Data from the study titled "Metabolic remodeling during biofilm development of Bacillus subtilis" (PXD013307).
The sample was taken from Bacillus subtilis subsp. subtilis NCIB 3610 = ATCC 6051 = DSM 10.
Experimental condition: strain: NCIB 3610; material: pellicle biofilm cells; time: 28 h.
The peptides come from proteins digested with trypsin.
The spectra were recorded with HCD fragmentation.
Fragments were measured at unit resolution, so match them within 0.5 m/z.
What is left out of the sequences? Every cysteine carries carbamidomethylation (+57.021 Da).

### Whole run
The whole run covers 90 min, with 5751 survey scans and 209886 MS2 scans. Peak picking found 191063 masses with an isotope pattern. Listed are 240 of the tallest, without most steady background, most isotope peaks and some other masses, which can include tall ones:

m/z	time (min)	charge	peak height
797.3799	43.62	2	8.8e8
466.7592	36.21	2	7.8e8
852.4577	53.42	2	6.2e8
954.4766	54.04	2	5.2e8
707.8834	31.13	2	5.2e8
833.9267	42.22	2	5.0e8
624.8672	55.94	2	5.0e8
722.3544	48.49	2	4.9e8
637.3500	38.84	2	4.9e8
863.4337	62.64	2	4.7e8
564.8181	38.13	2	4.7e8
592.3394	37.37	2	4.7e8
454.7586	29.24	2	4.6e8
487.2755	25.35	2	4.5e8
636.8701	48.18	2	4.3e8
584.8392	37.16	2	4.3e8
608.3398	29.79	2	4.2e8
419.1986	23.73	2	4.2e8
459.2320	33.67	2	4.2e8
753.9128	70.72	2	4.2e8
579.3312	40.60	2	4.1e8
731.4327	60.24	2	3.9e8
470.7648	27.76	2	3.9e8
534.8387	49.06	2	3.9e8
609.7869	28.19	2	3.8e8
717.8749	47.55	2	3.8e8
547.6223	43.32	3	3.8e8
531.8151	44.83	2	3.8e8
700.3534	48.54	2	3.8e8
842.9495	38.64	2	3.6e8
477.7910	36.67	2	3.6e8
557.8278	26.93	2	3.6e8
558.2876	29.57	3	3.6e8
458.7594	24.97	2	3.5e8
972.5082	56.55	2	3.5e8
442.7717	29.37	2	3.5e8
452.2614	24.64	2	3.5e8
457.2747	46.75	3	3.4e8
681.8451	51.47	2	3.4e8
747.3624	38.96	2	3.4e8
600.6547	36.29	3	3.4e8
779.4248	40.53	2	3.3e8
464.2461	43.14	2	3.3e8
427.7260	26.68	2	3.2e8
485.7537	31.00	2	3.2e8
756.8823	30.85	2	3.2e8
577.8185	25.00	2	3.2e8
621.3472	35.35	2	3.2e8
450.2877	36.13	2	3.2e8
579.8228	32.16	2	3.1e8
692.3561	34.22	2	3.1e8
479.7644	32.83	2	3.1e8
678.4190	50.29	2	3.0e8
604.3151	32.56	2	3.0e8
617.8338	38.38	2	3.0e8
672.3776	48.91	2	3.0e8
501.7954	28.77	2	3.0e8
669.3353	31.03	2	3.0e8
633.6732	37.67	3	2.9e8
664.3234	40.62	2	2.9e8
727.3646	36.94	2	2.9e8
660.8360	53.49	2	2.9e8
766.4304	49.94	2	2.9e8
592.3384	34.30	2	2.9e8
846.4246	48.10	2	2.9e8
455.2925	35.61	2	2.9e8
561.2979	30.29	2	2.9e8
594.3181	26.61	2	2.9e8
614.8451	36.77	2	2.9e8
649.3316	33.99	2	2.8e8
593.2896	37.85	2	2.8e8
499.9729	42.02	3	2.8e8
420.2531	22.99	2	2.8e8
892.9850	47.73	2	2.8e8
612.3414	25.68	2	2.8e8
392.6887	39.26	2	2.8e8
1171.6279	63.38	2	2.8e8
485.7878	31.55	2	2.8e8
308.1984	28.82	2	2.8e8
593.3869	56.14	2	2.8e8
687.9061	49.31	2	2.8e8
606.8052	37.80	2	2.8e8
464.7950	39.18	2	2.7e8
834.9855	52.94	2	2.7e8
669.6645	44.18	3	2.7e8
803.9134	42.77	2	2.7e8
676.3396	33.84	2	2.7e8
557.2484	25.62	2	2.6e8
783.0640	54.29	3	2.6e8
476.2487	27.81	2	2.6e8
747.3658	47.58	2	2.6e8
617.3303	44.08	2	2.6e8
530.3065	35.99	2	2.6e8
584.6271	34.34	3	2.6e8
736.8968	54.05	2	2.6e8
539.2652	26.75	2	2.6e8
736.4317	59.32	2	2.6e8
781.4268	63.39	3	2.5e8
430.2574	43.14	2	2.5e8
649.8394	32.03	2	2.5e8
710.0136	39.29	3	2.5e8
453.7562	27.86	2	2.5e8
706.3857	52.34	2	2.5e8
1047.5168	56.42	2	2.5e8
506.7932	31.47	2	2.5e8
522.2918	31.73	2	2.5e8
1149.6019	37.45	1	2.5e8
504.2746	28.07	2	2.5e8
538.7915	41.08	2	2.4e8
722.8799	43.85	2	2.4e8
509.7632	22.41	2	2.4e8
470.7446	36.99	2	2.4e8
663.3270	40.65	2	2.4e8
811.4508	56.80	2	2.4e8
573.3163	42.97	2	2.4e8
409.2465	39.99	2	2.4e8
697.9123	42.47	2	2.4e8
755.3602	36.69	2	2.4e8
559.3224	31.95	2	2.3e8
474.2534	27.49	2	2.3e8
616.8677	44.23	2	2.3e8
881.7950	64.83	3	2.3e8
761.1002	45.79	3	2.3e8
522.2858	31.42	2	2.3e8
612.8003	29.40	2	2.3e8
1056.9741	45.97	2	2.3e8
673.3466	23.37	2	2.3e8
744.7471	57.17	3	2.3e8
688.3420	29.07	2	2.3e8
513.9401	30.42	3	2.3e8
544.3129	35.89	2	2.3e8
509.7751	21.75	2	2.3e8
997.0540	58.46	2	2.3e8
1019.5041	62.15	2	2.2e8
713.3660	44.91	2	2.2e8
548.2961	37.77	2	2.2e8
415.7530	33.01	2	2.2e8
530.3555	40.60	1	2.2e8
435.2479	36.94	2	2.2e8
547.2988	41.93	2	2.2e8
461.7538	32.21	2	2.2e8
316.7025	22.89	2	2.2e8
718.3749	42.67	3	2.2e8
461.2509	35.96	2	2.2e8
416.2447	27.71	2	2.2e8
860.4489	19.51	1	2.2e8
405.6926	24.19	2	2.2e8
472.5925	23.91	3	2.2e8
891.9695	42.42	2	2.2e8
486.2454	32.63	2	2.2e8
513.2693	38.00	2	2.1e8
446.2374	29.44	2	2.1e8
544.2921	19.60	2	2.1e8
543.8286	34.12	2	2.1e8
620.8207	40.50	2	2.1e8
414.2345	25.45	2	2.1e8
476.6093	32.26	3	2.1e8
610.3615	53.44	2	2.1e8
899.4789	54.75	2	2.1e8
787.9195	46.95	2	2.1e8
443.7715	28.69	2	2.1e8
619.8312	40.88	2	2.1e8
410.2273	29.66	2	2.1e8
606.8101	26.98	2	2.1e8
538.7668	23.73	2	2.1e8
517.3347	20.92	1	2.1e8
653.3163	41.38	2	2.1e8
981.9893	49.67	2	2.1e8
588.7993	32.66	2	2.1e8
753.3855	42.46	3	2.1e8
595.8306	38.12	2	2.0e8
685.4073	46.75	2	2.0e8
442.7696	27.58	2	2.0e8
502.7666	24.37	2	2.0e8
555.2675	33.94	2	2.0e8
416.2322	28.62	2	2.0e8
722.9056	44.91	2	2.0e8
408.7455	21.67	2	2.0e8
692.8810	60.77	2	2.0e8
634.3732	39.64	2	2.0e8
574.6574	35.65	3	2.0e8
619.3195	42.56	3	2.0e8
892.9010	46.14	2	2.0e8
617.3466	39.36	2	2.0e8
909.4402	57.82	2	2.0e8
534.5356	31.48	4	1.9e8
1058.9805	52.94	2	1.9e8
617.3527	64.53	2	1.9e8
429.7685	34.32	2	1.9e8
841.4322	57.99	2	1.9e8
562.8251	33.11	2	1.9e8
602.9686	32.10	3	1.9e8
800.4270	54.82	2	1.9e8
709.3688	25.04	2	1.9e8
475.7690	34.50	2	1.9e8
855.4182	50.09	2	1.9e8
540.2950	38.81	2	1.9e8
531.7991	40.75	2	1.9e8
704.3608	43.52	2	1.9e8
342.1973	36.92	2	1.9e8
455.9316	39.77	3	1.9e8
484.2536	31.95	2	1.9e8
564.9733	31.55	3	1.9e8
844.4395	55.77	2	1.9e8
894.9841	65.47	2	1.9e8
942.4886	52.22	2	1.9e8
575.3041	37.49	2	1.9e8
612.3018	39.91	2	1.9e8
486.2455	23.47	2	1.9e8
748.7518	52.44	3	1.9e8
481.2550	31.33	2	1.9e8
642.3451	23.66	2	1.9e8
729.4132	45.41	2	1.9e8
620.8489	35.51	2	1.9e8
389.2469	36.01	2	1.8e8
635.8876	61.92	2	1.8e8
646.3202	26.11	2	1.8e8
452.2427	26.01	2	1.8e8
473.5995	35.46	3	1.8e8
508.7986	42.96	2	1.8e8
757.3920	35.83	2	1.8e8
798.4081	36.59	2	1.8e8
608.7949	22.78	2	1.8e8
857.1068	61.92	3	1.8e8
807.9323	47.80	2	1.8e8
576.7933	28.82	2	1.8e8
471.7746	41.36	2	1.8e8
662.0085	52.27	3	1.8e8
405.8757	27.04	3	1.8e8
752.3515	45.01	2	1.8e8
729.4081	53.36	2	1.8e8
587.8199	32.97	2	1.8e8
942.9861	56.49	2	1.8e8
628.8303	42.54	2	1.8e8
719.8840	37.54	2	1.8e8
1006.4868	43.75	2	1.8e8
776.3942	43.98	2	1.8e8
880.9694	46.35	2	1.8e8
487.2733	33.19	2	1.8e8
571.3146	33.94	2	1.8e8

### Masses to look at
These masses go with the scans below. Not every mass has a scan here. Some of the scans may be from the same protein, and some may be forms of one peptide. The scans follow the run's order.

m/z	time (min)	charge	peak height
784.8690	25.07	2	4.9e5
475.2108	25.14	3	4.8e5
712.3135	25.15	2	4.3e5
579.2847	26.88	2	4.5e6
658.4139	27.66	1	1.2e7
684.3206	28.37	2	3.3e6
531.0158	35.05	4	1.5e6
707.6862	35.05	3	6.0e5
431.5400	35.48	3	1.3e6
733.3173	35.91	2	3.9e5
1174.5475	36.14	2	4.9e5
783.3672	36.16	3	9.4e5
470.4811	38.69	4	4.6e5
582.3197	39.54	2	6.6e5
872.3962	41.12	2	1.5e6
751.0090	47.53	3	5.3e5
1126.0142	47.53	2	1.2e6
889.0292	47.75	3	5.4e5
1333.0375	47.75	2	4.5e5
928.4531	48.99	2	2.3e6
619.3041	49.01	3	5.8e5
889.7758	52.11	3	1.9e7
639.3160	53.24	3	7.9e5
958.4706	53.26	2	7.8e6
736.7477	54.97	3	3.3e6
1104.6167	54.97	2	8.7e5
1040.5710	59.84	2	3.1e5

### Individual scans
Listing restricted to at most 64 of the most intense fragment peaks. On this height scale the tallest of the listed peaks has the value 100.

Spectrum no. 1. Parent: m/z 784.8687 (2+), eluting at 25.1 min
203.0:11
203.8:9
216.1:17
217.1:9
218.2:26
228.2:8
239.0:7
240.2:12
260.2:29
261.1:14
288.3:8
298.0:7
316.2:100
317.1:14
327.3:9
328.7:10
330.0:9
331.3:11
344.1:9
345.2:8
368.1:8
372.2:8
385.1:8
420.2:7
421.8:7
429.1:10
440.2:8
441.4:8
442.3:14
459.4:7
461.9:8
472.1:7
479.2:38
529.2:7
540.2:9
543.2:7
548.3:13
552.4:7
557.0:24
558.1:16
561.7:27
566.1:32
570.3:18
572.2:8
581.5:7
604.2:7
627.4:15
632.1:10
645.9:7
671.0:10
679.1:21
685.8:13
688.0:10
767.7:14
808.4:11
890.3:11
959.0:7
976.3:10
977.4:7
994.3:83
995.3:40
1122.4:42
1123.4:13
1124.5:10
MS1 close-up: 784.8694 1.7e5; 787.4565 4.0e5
Matches:
- SDIMKGEEISCTAK, 99%
From: tRNA-specific 2-thiouridylase MnmA (mnmA, O35020)
Peak annotations: b2+ 203.0 | y2+ 218.2 | a3+ 288.3 | b3-H2O+ 298.0 | b3+ 316.2 | b4-H2O+ 429.1 | y4+ 479.2 | y5-H2O+ 548.3 | y10++ 561.7 | y5+ 566.1 | a6+ 604.2 | y11++ 627.4 | b6+ 632.1 | y6+ 679.1 | y7+ 808.4 | b8+ 890.3 | y9-H2O+ 976.3 | y9+ 994.3 | y9+ iso1 995.3 | y10+ 1122.4 | y10+ iso1 1123.4

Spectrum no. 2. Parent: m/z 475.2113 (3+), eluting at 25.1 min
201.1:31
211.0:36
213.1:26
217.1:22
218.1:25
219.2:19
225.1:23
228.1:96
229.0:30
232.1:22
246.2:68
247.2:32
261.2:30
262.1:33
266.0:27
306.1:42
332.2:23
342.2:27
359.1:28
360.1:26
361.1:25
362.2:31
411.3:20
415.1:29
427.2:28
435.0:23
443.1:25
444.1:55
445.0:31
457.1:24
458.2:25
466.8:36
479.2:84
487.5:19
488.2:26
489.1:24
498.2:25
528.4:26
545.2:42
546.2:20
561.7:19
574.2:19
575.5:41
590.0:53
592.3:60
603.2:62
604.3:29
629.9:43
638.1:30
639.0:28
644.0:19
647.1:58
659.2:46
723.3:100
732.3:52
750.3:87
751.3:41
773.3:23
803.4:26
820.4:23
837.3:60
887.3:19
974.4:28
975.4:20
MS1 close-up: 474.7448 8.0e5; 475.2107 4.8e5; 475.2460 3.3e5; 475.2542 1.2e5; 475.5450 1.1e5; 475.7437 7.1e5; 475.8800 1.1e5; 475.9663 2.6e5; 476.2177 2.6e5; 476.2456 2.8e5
Matches:
- MNGFSHFNEQGR, 99%
From: Cyclic pyranopterin monophosphate synthase (moaC, O05520)
Peak annotations: a2+ 218.1 | y2+ 232.1 | b2+ 246.2 | y3-H2O+ 342.2 | b7++ 411.3 | y7++ 444.1 | y8++ 488.2 | y9++ 561.7 | y10++ 590.0 | y5+ 603.2 | y5+ iso1 604.3 | y11++ 647.1 | y6+ 750.3 | y6+ iso1 751.3 | y7+ 887.3 | y8+ 974.4 | y8+ iso1 975.4

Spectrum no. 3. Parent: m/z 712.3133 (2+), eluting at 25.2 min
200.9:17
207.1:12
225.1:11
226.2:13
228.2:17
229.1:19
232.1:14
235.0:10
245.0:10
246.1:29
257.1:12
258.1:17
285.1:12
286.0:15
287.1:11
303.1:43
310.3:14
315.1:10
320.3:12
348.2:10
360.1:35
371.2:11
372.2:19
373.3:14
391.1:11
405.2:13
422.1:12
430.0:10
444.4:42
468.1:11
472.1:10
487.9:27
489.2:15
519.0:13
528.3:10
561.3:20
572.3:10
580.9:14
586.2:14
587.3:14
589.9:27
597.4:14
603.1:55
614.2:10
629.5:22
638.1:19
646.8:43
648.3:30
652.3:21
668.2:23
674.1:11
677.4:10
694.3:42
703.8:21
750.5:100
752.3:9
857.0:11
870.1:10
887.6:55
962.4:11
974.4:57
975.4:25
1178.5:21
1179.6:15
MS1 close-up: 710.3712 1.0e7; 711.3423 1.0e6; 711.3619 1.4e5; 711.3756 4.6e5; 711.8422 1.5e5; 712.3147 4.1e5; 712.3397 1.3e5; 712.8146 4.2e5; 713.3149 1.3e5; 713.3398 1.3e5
The same neutral mass as scan 2, at another charge and at about the same time. Recurring here: scan 2's y6+, y7+, y7++, y8+, y8++, y9++, y10++ and y11++.
Matches:
- MNGFSHFNEQGR, 99%
From: Cyclic pyranopterin monophosphate synthase (moaC, O05520)
Peak annotations: b2-NH3+ 229.1 | y2+ 232.1 | b2+ 246.1 | b3-H2O+ 285.1 | b3-NH3+ 286.0 | b3+ 303.1 | y3+ 360.1 | a4+ 422.1 | y7++ 444.4 | y4-NH3+ 472.1 | y8++ 487.9 | y4+ 489.2 | b5-H2O+ 519.0 | y9++ 561.3 | y5-NH3+ 586.2 | y10++ 589.9 | y5+ 603.1 | y11++ 646.8 | b6+ 674.1 | y6+ 750.5 | y7+ 887.6 | y8+ 974.4 | y8+ iso1 975.4 | y10+ 1178.5 | y10+ iso1 1179.6

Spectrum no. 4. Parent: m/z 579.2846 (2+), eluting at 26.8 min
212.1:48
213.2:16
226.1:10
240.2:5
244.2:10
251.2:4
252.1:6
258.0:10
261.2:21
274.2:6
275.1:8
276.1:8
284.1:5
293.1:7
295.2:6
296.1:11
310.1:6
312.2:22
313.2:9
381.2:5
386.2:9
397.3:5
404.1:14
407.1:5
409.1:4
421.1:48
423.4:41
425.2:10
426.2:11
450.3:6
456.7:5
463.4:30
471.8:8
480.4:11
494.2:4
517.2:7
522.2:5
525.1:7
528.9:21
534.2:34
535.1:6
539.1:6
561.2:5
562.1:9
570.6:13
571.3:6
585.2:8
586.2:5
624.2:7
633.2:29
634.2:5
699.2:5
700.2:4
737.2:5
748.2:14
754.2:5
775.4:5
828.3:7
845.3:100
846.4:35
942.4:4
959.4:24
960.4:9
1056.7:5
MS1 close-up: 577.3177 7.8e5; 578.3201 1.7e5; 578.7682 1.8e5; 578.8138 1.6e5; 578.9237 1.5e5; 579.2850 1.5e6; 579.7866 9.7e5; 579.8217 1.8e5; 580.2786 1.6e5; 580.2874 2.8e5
Matches:
- TPNPDVLCNK, 99%
From: tRNA-specific 2-thiouridylase MnmA (mnmA, O35020)
Peak annotations: y2+ 261.2 | b3-H2O+ 295.2 | b3-NH3+ 296.1 | y3-NH3+ 404.1 | y3+ 421.1 | y7++ 423.4 | y8++ 480.4 | y4-NH3+ 517.2 | b5+ 525.1 | y9++ 528.9 | y4+ 534.2 | y4+ iso1 535.1 | b6+ 624.2 | y5+ 633.2 | y5+ iso1 634.2 | b7+ 737.2 | y6+ 748.2 | y7-NH3+ 828.3 | y7+ 845.3 | y7+ iso1 846.4 | y8-NH3+ 942.4 | y8+ 959.4 | y8+ iso1 960.4

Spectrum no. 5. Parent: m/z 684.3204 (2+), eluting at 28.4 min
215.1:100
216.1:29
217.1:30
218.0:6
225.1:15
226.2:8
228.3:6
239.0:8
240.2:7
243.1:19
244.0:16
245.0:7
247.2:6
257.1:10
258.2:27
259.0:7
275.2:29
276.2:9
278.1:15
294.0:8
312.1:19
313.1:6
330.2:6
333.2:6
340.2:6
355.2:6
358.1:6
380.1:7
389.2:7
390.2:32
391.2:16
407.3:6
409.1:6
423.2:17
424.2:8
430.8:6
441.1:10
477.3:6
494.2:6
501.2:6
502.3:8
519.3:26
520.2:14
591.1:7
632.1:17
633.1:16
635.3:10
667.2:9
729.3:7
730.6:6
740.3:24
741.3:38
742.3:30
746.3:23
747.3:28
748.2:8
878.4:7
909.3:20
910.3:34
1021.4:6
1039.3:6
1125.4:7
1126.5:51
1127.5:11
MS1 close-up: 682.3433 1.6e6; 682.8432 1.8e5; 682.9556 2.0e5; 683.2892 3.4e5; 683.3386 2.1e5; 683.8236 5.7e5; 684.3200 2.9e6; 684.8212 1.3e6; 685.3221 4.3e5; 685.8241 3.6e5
Matches:
- ELSEYNLEDQK, 99%
From: Cyclic pyranopterin monophosphate synthase (moaC, O05520)
Peak annotations: a2+ 215.1 | b2-H2O+ 225.1 | b2+ 243.1 | y2-H2O+ 257.1 | y2-NH3+ 258.2 | y2+ 275.2 | b3-H2O+ 312.1 | b3+ 330.2 | y3+ 390.2 | b4-H2O+ 441.1 | y4-H2O+ 501.2 | y4+ 519.3 | y5+ 632.1 | y6-NH3+ 729.3 | y6+ 746.3 | y7+ 909.3 | y8-NH3+ 1021.4 | y9+ 1125.4

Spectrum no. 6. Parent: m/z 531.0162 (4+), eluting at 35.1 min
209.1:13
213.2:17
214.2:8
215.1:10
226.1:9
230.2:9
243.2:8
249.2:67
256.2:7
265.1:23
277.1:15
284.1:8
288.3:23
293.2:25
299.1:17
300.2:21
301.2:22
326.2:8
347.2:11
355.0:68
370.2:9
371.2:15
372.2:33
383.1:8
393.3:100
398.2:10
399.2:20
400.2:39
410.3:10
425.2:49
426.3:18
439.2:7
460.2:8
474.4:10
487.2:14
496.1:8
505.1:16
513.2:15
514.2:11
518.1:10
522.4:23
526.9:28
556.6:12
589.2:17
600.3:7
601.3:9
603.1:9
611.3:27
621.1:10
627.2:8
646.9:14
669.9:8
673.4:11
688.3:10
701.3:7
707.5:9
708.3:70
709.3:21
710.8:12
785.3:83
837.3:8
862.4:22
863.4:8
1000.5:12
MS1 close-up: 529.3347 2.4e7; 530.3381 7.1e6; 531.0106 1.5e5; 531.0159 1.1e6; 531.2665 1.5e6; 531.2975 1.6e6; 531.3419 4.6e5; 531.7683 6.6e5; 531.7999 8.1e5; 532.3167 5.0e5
Matches:
- NKEDITKYEYEPWHLR, 99%
From: Putative carboxypeptidase YodJ (yodJ, O34866)
Peak annotations: y3++ 213.2 | a2+ 215.1 | b2-NH3+ 226.1 | b2+ 243.2 | y2+ 288.3 | y5++ 355.0 | b3+ 372.2 | y3+ 425.2 | y3+ iso1 426.3 | y10+++ 474.4 | b4+ 487.2 | b5+ 600.3 | y4+ 611.3 | y14+++ 627.2 | y9++ 646.9 | y15+++ 669.9 | b6+ 701.3 | b11++ 707.5 | y5+ 708.3 | y5+ iso1 709.3 | y10++ 710.8 | y6+ 837.3 | y7+ 1000.5

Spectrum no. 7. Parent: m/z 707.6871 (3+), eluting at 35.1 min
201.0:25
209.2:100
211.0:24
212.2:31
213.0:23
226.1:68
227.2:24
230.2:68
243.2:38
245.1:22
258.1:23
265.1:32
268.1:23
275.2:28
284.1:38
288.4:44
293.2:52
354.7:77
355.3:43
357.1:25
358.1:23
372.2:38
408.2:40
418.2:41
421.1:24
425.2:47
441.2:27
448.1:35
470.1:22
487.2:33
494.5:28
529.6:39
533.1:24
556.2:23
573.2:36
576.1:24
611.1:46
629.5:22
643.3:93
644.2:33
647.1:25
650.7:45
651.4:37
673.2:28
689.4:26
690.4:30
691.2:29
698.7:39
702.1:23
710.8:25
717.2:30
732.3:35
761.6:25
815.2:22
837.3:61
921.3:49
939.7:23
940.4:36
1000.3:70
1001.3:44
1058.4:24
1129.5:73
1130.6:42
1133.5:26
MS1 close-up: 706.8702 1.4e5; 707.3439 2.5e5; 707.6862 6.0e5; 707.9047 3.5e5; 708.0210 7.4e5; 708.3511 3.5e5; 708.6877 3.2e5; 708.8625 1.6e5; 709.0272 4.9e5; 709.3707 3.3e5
Same neutral mass as scan 6, in a different charge state and at about the same time. Recurring here: scan 6's b3+, b4+, y3+, y4+, y6+, y7+, y9++ and y10++.
Matches:
- NKEDITKYEYEPWHLR, 99%
From: Putative carboxypeptidase YodJ (yodJ, O34866)
Peak annotations: b2+ 243.2 | b3+ 372.2 | y3+ 425.2 | b4-NH3+ 470.1 | b4+ 487.2 | y4+ 611.1 | y9++ 647.1 | a6+ 673.2 | y5-H2O+ 690.4 | y10++ 710.8 | y11++ 761.6 | y6+ 837.3 | y14++ 940.4 | y7+ 1000.3 | y7+ iso1 1001.3 | y8+ 1129.5 | y8+ iso1 1130.6

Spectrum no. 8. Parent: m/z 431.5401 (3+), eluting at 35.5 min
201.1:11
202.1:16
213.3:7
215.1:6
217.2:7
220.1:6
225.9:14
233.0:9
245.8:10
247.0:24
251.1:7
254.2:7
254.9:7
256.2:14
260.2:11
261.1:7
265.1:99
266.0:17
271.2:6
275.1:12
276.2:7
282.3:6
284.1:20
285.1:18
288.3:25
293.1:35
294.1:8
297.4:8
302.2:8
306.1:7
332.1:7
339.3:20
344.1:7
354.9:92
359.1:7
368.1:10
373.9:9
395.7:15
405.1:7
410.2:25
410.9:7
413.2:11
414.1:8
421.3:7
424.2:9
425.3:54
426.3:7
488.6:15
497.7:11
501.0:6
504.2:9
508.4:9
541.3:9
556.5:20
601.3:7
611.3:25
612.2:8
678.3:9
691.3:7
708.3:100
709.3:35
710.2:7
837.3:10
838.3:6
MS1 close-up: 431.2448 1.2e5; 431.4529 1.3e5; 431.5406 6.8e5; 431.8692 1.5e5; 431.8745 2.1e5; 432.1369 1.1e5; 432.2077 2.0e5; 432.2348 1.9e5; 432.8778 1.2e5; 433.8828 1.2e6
Compared with scan 6, the neutral mass is about 828.44 Da lighter. Recurring here: that scan's y2+, y3+, y3++, y4+, y5+, y5++ and y6+.
Matches:
- YEYEPWHLR, 99%
From: Putative carboxypeptidase YodJ (yodJ, O34866)
Peak annotations: y3++ 213.3 | a2+ 265.1 | y2-NH3+ 271.2 | b2-H2O+ 275.1 | y2+ 288.3 | b2+ or b4++ 293.1 | y4++ 306.1 | y5++ 354.9 | y3+ 425.3 | y3+ iso1 426.3 | y7++ 501.0 | y4+ 611.3 | y4+ iso1 612.2 | y5+ 708.3 | y5+ iso1 709.3 | y6+ 837.3 | y6+ iso1 838.3

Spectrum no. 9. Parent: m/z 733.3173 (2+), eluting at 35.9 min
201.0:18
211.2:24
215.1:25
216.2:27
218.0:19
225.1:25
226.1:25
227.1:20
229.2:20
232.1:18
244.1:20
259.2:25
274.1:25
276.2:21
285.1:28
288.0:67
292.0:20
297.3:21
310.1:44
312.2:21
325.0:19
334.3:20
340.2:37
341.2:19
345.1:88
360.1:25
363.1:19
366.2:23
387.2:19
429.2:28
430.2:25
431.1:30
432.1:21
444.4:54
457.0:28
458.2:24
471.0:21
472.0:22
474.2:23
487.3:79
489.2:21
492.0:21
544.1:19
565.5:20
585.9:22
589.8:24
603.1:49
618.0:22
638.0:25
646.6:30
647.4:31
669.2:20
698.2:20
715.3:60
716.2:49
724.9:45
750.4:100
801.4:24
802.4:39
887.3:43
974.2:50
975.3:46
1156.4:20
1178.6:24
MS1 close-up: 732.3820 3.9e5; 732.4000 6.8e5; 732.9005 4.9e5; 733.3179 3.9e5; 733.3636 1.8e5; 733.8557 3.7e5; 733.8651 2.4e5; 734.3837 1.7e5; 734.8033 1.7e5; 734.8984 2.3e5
Against scan 2, this peptide measures about 42.01 Da heavier. Shared peaks include scan 2's y2+, y5+, y6+, y7+, y7++, y8+ and y10++. Moved by the same mass: scan 2's b2+ to 288.0.
Matches:
- [+42.0106]-MNGFSHFNEQGR, 99%
From: Cyclic pyranopterin monophosphate synthase (moaC, O05520)
Peak annotations: y2-NH3+ 215.1 | y2+ 232.1 | b2+ 288.0 | b3+ 345.1 | y3+ 360.1 | y7++ 444.4 | y4+ 489.2 | b4+ 492.0 | y10++ 589.8 | y5+ 603.1 | y11++ or b11++ 646.6 | b6-H2O+ 698.2 | y6+ 750.4 | y7+ 887.3 | y8+ 974.2 | y10+ 1178.6

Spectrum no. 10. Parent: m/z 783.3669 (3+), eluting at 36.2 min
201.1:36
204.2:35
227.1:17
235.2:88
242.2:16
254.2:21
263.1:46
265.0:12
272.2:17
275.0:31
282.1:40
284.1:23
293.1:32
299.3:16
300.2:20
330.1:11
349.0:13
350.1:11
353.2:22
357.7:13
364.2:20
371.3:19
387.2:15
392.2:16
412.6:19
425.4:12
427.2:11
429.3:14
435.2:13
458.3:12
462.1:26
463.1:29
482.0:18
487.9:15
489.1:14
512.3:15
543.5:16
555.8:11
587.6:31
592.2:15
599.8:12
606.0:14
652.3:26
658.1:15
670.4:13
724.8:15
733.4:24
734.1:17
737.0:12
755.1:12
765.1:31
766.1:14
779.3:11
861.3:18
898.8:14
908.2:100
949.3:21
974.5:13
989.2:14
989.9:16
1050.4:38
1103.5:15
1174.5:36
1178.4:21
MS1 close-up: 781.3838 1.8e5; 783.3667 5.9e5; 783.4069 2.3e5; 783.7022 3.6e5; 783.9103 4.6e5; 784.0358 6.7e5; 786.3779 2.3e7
Matches:
- EAVAYPGESEHQTGLAMDISSR, 99%
From: Putative carboxypeptidase YodJ (yodJ, O34866)
Peak annotations: b2+ 201.1 | b3-H2O+ 282.1 | b3+ 300.2 | y3+ 349.0 | b4+ 371.3 | y4+ 462.1 | y12++ 658.1 | y7+ 779.3 | y17++ 908.2 | y9+ 949.3 | y10+ 1050.4 | y11+ 1178.4

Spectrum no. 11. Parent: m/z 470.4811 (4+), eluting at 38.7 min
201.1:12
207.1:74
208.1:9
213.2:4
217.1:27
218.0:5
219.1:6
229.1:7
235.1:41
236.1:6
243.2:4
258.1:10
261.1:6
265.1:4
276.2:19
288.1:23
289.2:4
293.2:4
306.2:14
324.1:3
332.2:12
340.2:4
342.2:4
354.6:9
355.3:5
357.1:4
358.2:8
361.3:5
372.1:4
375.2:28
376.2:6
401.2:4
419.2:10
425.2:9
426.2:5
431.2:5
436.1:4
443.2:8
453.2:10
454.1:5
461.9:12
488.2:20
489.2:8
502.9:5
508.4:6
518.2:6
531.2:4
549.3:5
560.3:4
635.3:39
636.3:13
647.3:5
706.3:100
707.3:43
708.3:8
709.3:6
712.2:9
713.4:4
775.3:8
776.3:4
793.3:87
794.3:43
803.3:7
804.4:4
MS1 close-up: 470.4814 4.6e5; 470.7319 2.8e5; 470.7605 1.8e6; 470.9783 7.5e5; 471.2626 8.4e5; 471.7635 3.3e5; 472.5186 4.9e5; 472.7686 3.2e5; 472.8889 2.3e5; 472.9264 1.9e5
Against scan 6, the neutral mass is about 242.14 Da lighter. Shared peaks include that scan's y2+ and y3+. Moved by the same mass: scan 6's b5+ to 358.2 (b3+ here).
Matches:
- EDITKYEYEPWHLR, 90%
From: Putative carboxypeptidase YodJ (yodJ, O34866)
Peak annotations: a2+ 217.1 | y2+ 288.1 | y4++ 306.2 | b3+ 358.2 | y6++ 419.2 | y3+ 425.2

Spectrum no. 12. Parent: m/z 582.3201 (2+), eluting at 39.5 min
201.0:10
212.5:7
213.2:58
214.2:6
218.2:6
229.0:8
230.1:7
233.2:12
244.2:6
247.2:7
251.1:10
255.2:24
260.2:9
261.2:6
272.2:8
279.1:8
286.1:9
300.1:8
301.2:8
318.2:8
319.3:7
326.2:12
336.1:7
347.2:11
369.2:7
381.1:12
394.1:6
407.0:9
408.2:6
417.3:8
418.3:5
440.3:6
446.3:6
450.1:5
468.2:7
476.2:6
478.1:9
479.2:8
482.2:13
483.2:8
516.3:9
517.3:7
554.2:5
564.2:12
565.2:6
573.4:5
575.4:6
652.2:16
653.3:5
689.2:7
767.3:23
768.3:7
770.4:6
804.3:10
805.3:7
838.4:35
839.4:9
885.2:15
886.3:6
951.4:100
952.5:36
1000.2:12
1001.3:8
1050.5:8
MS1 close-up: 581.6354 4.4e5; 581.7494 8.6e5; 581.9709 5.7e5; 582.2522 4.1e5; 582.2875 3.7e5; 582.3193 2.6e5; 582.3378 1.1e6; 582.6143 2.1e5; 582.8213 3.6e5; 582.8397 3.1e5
Matches:
- VIFDNEVSLK, 99%
From: Putative carboxypeptidase YodJ (yodJ, O34866)
Peak annotations: b2+ 213.2 | y2+ 260.2 | y5-H2O++ 279.1 | y3+ 347.2 | y4+ 446.3 | y8++ 476.2 | prec-H2O++ 573.4 | y5+ 575.4 | y7+ 804.3 | y8+ 951.4 | y8+ iso1 952.5

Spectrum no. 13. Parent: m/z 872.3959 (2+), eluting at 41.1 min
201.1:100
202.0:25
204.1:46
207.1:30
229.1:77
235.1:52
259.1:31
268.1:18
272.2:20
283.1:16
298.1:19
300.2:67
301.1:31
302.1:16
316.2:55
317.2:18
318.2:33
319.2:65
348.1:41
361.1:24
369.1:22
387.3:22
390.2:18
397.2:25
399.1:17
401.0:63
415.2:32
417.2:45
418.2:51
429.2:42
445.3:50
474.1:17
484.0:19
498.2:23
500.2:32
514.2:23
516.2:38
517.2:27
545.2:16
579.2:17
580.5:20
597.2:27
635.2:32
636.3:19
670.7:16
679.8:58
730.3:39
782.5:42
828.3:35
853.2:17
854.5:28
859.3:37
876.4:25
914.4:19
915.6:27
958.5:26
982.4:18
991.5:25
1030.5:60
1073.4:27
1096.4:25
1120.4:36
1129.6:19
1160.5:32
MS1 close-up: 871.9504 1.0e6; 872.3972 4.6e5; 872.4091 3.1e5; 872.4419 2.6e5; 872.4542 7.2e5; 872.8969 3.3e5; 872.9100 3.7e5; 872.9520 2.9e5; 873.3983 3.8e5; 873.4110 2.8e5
Matches:
- SNGFELNEAFGSTADGK, 99%
From: Putative carboxypeptidase YodJ (yodJ, O34866)
Peak annotations: y2+ 204.1 | b3+ 259.1 | y3+ 319.2 | y4+ 390.2 | y7+ 635.2 | y8+ 782.5 | y9+ 853.2 | y10+ 982.4 | y11+ 1096.4

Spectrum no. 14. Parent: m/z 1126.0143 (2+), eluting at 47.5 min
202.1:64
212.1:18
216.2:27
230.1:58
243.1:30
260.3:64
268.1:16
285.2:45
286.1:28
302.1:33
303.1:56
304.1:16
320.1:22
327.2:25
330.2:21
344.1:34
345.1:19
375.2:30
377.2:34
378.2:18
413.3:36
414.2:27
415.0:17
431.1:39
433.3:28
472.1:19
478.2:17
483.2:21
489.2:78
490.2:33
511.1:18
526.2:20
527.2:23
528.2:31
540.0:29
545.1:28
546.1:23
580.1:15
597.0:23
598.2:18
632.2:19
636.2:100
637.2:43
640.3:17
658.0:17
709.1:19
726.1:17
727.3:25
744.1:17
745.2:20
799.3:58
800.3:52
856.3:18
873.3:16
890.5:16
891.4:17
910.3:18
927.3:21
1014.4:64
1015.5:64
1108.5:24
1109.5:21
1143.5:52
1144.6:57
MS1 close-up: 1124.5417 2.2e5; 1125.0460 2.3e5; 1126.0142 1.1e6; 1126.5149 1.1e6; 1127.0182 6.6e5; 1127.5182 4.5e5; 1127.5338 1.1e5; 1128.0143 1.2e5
Matches:
- SNTQNSEFSLESQYFNDIK, 99%
From: Putative carboxypeptidase YodJ (yodJ, O34866)
Peak annotations: b2+ 202.1 | y2-NH3+ 243.1 | y2+ 260.3 | b3-H2O+ 285.2 | b3+ 303.1 | y3+ 375.2 | b4+ 431.1 | y4+ 489.2 | y4+ iso1 490.2 | b5-H2O+ 527.2 | b5-NH3+ 528.2 | b5+ 545.1 | b6+ 632.2 | y5+ 636.2 | y5+ iso1 637.2 | y6+ 799.3 | b8-NH3+ 891.4 | y7+ 927.3 | y8+ 1014.4 | b10+ 1108.5 | y9+ 1143.5

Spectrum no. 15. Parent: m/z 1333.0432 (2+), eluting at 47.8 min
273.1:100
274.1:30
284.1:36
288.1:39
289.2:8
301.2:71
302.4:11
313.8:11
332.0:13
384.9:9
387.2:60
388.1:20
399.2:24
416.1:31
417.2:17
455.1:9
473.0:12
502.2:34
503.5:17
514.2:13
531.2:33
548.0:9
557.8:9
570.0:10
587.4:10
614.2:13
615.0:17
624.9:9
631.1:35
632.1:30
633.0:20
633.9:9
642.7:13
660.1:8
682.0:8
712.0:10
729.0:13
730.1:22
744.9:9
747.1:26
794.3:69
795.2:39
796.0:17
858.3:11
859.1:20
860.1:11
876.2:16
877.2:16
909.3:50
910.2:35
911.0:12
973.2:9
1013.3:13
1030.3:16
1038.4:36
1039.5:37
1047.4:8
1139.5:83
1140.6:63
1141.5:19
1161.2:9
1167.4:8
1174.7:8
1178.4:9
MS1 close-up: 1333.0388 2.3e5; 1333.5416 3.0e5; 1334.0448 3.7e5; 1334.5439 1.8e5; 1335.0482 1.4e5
Matches:
- NWDDTDENGFCTATEDYEDVIR, 99%
From: tRNA-specific 2-thiouridylase MnmA (mnmA, O35020)
Peak annotations: a2+ 273.1 | b2-NH3+ 284.1 | y2+ 288.1 | b2+ 301.2 | y3+ 387.2 | b3-NH3+ 399.2 | b3+ 416.1 | y4+ 502.2 | b4-NH3+ 514.2 | b4+ 531.2 | b5-H2O+ or y5-NH3+ 614.2 | b5-NH3+ 615.0 | y5+ 631.1 | b6-NH3+ 730.1 | b6+ 747.1 | y6+ 794.3 | y6+ iso1 795.2 | b7-H2O+ 858.3 | b7-NH3+ 859.1 | b7-NH3+ iso1 860.1 | b7+ 876.2 | y7+ 909.3 | y7+ iso1 910.2 | b8-NH3+ 973.2 | b9-NH3+ 1030.3 | y8+ 1038.4 | b9+ 1047.4 | y9+ 1139.5 | y9+ iso1 1140.6

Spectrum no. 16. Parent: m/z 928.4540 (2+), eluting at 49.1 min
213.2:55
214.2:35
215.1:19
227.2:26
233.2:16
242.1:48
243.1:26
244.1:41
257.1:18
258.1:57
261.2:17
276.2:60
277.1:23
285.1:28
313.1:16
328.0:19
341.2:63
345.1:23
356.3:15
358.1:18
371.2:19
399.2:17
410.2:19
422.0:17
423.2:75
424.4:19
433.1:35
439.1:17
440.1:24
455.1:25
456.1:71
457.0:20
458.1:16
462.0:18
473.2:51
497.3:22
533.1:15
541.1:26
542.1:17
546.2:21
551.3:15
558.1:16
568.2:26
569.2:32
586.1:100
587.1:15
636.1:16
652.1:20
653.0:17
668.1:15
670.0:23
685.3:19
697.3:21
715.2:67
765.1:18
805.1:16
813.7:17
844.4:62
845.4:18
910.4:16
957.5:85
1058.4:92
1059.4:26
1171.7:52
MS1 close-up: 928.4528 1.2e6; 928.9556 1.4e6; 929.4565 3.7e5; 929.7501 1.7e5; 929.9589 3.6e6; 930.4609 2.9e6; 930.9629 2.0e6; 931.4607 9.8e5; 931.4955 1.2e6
Matches:
- VIQDNDLTLEEYFEK, 99%
From: Putative carboxypeptidase YodJ (yodJ, O34866)
Peak annotations: b2+ 213.2 | y2+ 276.2 | a3+ 313.1 | b3+ 341.2 | y3+ 423.2 | y3+ iso1 424.4 | b4-NH3+ 439.1 | b4+ 456.1 | b4+ iso1 457.0 | y4-H2O+ 568.2 | y4+ 586.1 | y4+ iso1 587.1 | b6-NH3+ 668.1 | b6+ 685.3 | y5-H2O+ 697.3 | y5+ 715.2 | y6+ 844.4 | y6+ iso1 845.4 | y7+ 957.5 | y8+ 1058.4 | y8+ iso1 1059.4 | y9+ 1171.7

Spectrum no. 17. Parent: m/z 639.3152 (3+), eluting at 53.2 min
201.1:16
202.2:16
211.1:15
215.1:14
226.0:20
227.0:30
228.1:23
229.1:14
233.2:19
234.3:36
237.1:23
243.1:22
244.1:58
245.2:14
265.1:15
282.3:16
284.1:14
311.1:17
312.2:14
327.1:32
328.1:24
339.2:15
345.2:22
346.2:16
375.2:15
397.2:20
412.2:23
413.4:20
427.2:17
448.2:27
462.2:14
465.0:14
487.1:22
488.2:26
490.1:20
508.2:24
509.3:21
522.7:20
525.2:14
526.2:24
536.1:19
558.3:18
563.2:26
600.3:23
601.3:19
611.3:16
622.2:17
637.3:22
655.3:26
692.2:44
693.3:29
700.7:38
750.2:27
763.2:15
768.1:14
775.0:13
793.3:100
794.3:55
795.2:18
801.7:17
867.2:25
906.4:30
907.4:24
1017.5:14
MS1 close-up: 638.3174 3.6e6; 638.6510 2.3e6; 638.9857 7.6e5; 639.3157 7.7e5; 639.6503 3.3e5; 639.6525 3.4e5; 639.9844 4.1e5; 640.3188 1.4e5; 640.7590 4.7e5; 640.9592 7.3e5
Matches:
- DQTYFLNQLTEDTLSK, 99%
From: tRNA-specific 2-thiouridylase MnmA (mnmA, O35020)
Peak annotations: b2-H2O+ 226.0 | b2-NH3+ 227.0 | y2+ 234.3 | b2+ 244.1 | y5++ 282.3 | b3-H2O+ 327.1 | b3+ 345.2 | y4+ 448.2 | b4-H2O+ 490.1 | b4+ 508.2 | y5+ 563.2 | b5-H2O+ 637.3 | b5+ 655.3 | y6+ 692.2 | b6-H2O+ 750.2 | y7+ 793.3 | y7+ iso1 794.3 | y8+ 906.4

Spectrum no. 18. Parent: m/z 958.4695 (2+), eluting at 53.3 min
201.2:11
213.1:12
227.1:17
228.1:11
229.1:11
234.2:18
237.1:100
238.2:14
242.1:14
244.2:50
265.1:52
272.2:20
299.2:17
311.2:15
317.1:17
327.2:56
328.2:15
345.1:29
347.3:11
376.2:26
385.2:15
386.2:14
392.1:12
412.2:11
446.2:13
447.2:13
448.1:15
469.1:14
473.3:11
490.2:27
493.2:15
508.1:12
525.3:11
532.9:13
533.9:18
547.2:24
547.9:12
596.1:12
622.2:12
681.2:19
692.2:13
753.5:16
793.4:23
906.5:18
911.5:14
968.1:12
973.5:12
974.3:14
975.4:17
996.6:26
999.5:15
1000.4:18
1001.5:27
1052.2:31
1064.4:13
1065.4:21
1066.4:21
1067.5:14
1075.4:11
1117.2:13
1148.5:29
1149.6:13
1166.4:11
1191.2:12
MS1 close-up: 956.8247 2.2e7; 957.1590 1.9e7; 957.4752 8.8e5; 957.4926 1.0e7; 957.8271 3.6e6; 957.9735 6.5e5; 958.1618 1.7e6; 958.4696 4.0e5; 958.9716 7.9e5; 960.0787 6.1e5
Same neutral mass as scan 17, in a different charge state and at about the same time. Recurring here: scan 17's b2+, b3+, b4+, y2+, y7+ and y8+.
Matches:
- DQTYFLNQLTEDTLSK, 99%
From: tRNA-specific 2-thiouridylase MnmA (mnmA, O35020)
Peak annotations: b2-NH3+ 227.1 | y2+ 234.2 | b2+ 244.2 | a3+ 317.1 | b3-H2O+ 327.2 | b3+ 345.1 | y3+ 347.3 | b4-H2O+ 490.2 | b4+ 508.1 | y7+ 793.4 | y8+ 906.5 | y10+ 1148.5 | y10+ iso1 1149.6

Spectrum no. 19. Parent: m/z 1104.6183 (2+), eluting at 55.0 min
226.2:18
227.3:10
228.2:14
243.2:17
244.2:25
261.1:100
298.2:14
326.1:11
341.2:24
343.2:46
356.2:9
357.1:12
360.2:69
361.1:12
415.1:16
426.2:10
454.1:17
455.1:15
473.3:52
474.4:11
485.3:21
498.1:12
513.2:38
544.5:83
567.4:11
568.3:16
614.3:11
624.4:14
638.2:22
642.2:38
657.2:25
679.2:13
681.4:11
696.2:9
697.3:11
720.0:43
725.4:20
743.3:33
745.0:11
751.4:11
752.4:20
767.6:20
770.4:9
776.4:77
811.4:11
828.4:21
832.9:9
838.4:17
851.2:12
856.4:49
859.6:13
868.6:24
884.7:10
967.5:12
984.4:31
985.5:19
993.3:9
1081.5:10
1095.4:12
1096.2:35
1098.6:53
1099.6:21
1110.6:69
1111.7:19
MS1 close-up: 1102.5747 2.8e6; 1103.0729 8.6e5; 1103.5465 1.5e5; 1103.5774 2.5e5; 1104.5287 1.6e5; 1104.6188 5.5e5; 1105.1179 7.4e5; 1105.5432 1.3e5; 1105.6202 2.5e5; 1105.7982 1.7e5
Matches:
- KVDGLETIQNPENILALVNK, 99%
From: Putative carboxypeptidase YodJ (yodJ, O34866)
Peak annotations: b2+ 228.2 | y2-H2O+ 243.2 | y2+ 261.1 | b3-NH3+ 326.1 | b3+ 343.2 | y3+ 360.2 | y3+ iso1 361.1 | y4+ 473.3 | y4+ iso1 474.4 | a5+ 485.3 | b5+ 513.2 | y5+ 544.5 | a6+ 614.3 | b6-H2O+ 624.4 | b6+ 642.2 | b13++ 720.0 | b7-H2O+ 725.4 | b7+ 743.3 | y7+ 770.4 | b14++ 776.4 | a8+ 828.4 | b8-H2O+ 838.4 | b8+ 856.4 | b9-NH3+ 967.5 | b9+ 984.4 | b9+ iso1 985.5 | b10-NH3+ 1081.5 | b10+ 1098.6 | b10+ iso1 1099.6 | y10+ 1110.6 | y10+ iso1 1111.7

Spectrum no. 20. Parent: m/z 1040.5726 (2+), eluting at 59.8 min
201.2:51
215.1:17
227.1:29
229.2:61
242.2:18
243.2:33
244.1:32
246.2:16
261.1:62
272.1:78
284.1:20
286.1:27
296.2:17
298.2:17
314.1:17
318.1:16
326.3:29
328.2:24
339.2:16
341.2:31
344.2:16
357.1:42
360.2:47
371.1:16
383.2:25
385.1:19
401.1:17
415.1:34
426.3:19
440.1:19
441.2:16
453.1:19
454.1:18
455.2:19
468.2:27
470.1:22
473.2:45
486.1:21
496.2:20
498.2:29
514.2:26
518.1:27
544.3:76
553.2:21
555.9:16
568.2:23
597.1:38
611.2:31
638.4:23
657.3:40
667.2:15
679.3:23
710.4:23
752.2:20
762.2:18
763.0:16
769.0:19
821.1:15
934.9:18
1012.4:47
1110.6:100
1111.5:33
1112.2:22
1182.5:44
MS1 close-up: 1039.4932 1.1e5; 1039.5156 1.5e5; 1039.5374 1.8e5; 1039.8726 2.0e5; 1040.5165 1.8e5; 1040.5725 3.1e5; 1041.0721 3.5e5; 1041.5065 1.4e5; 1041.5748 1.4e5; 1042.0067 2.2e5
Compared with scan 19, this peptide measures about 128.09 Da lighter. Recurring here: that scan's y2+, y3+, y4+, y5+ and y10+. Moved by the same mass: that scan's b3+ to 215.1 (b2+ here), b5+ to 385.1 (b4+ here), b6+ to 514.2 (b5+ here).
Matches:
- VDGLETIQNPENILALVNK, 99%
From: Putative carboxypeptidase YodJ (yodJ, O34866)
Peak annotations: b2+ 215.1 | y2-H2O+ 243.2 | y2+ 261.1 | b3+ 272.1 | a4+ 357.1 | y3+ 360.2 | b4+ 385.1 | y4+ 473.2 | b5-H2O+ 496.2 | b5+ 514.2 | y5+ 544.3 | y10++ 555.9 | y6+ 657.3 | b7-H2O+ 710.4 | y10+ 1110.6 | y10+ iso1 1111.5

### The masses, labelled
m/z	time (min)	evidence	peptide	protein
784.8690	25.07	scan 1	SDIMKGEEISCTAK	mnmA
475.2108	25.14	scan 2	MNGFSHFNEQGR	moaC
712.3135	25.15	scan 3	MNGFSHFNEQGR	moaC
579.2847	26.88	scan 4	TPNPDVLCNK	mnmA
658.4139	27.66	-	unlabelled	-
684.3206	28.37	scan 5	ELSEYNLEDQK	moaC
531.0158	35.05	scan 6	NKEDITKYEYEPWHLR	yodJ
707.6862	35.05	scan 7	NKEDITKYEYEPWHLR	yodJ
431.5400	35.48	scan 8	YEYEPWHLR	yodJ
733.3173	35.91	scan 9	[+42.0106]-MNGFSHFNEQGR	moaC
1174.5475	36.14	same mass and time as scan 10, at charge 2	EAVAYPGESEHQTGLAMDISSR	yodJ
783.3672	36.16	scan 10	EAVAYPGESEHQTGLAMDISSR	yodJ
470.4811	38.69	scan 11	EDITKYEYEPWHLR	yodJ
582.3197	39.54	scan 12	VIFDNEVSLK	yodJ
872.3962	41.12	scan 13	SNGFELNEAFGSTADGK	yodJ
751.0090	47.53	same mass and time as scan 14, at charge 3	SNTQNSEFSLESQYFNDIK	yodJ
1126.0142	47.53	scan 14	SNTQNSEFSLESQYFNDIK	yodJ
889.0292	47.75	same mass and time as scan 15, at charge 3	NWDDTDENGFCTATEDYEDVIR	mnmA
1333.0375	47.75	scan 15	NWDDTDENGFCTATEDYEDVIR	mnmA
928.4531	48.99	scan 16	VIQDNDLTLEEYFEK	yodJ
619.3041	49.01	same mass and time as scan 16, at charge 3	VIQDNDLTLEEYFEK	yodJ
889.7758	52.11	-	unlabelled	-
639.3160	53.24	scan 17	DQTYFLNQLTEDTLSK	mnmA
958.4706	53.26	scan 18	DQTYFLNQLTEDTLSK	mnmA
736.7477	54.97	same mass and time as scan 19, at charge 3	KVDGLETIQNPENILALVNK	yodJ
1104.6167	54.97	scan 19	KVDGLETIQNPENILALVNK	yodJ
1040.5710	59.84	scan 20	VDGLETIQNPENILALVNK	yodJ

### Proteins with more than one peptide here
- Scans 1, 4, 15, 17 and 18: 4 peptides of tRNA-specific 2-thiouridylase MnmA (mnmA, O35020). These scans cover residues 41-62, 97-106, 151-166 and 294-307 of its 371 residues.
- Scans 2, 3, 5 and 9: 2 peptides of Cyclic pyranopterin monophosphate synthase (moaC, O05520). These scans cover residues 1-12 and 160-170 of its 170 residues.
- Scans 6, 7, 8, 10, 11, 12, 13, 14, 16, 19 and 20: 10 peptides of Putative carboxypeptidase YodJ (yodJ, O34866). These scans cover residues 54-92, 159-168, 175-213, 231-246 and 255-269 of its 273 residues.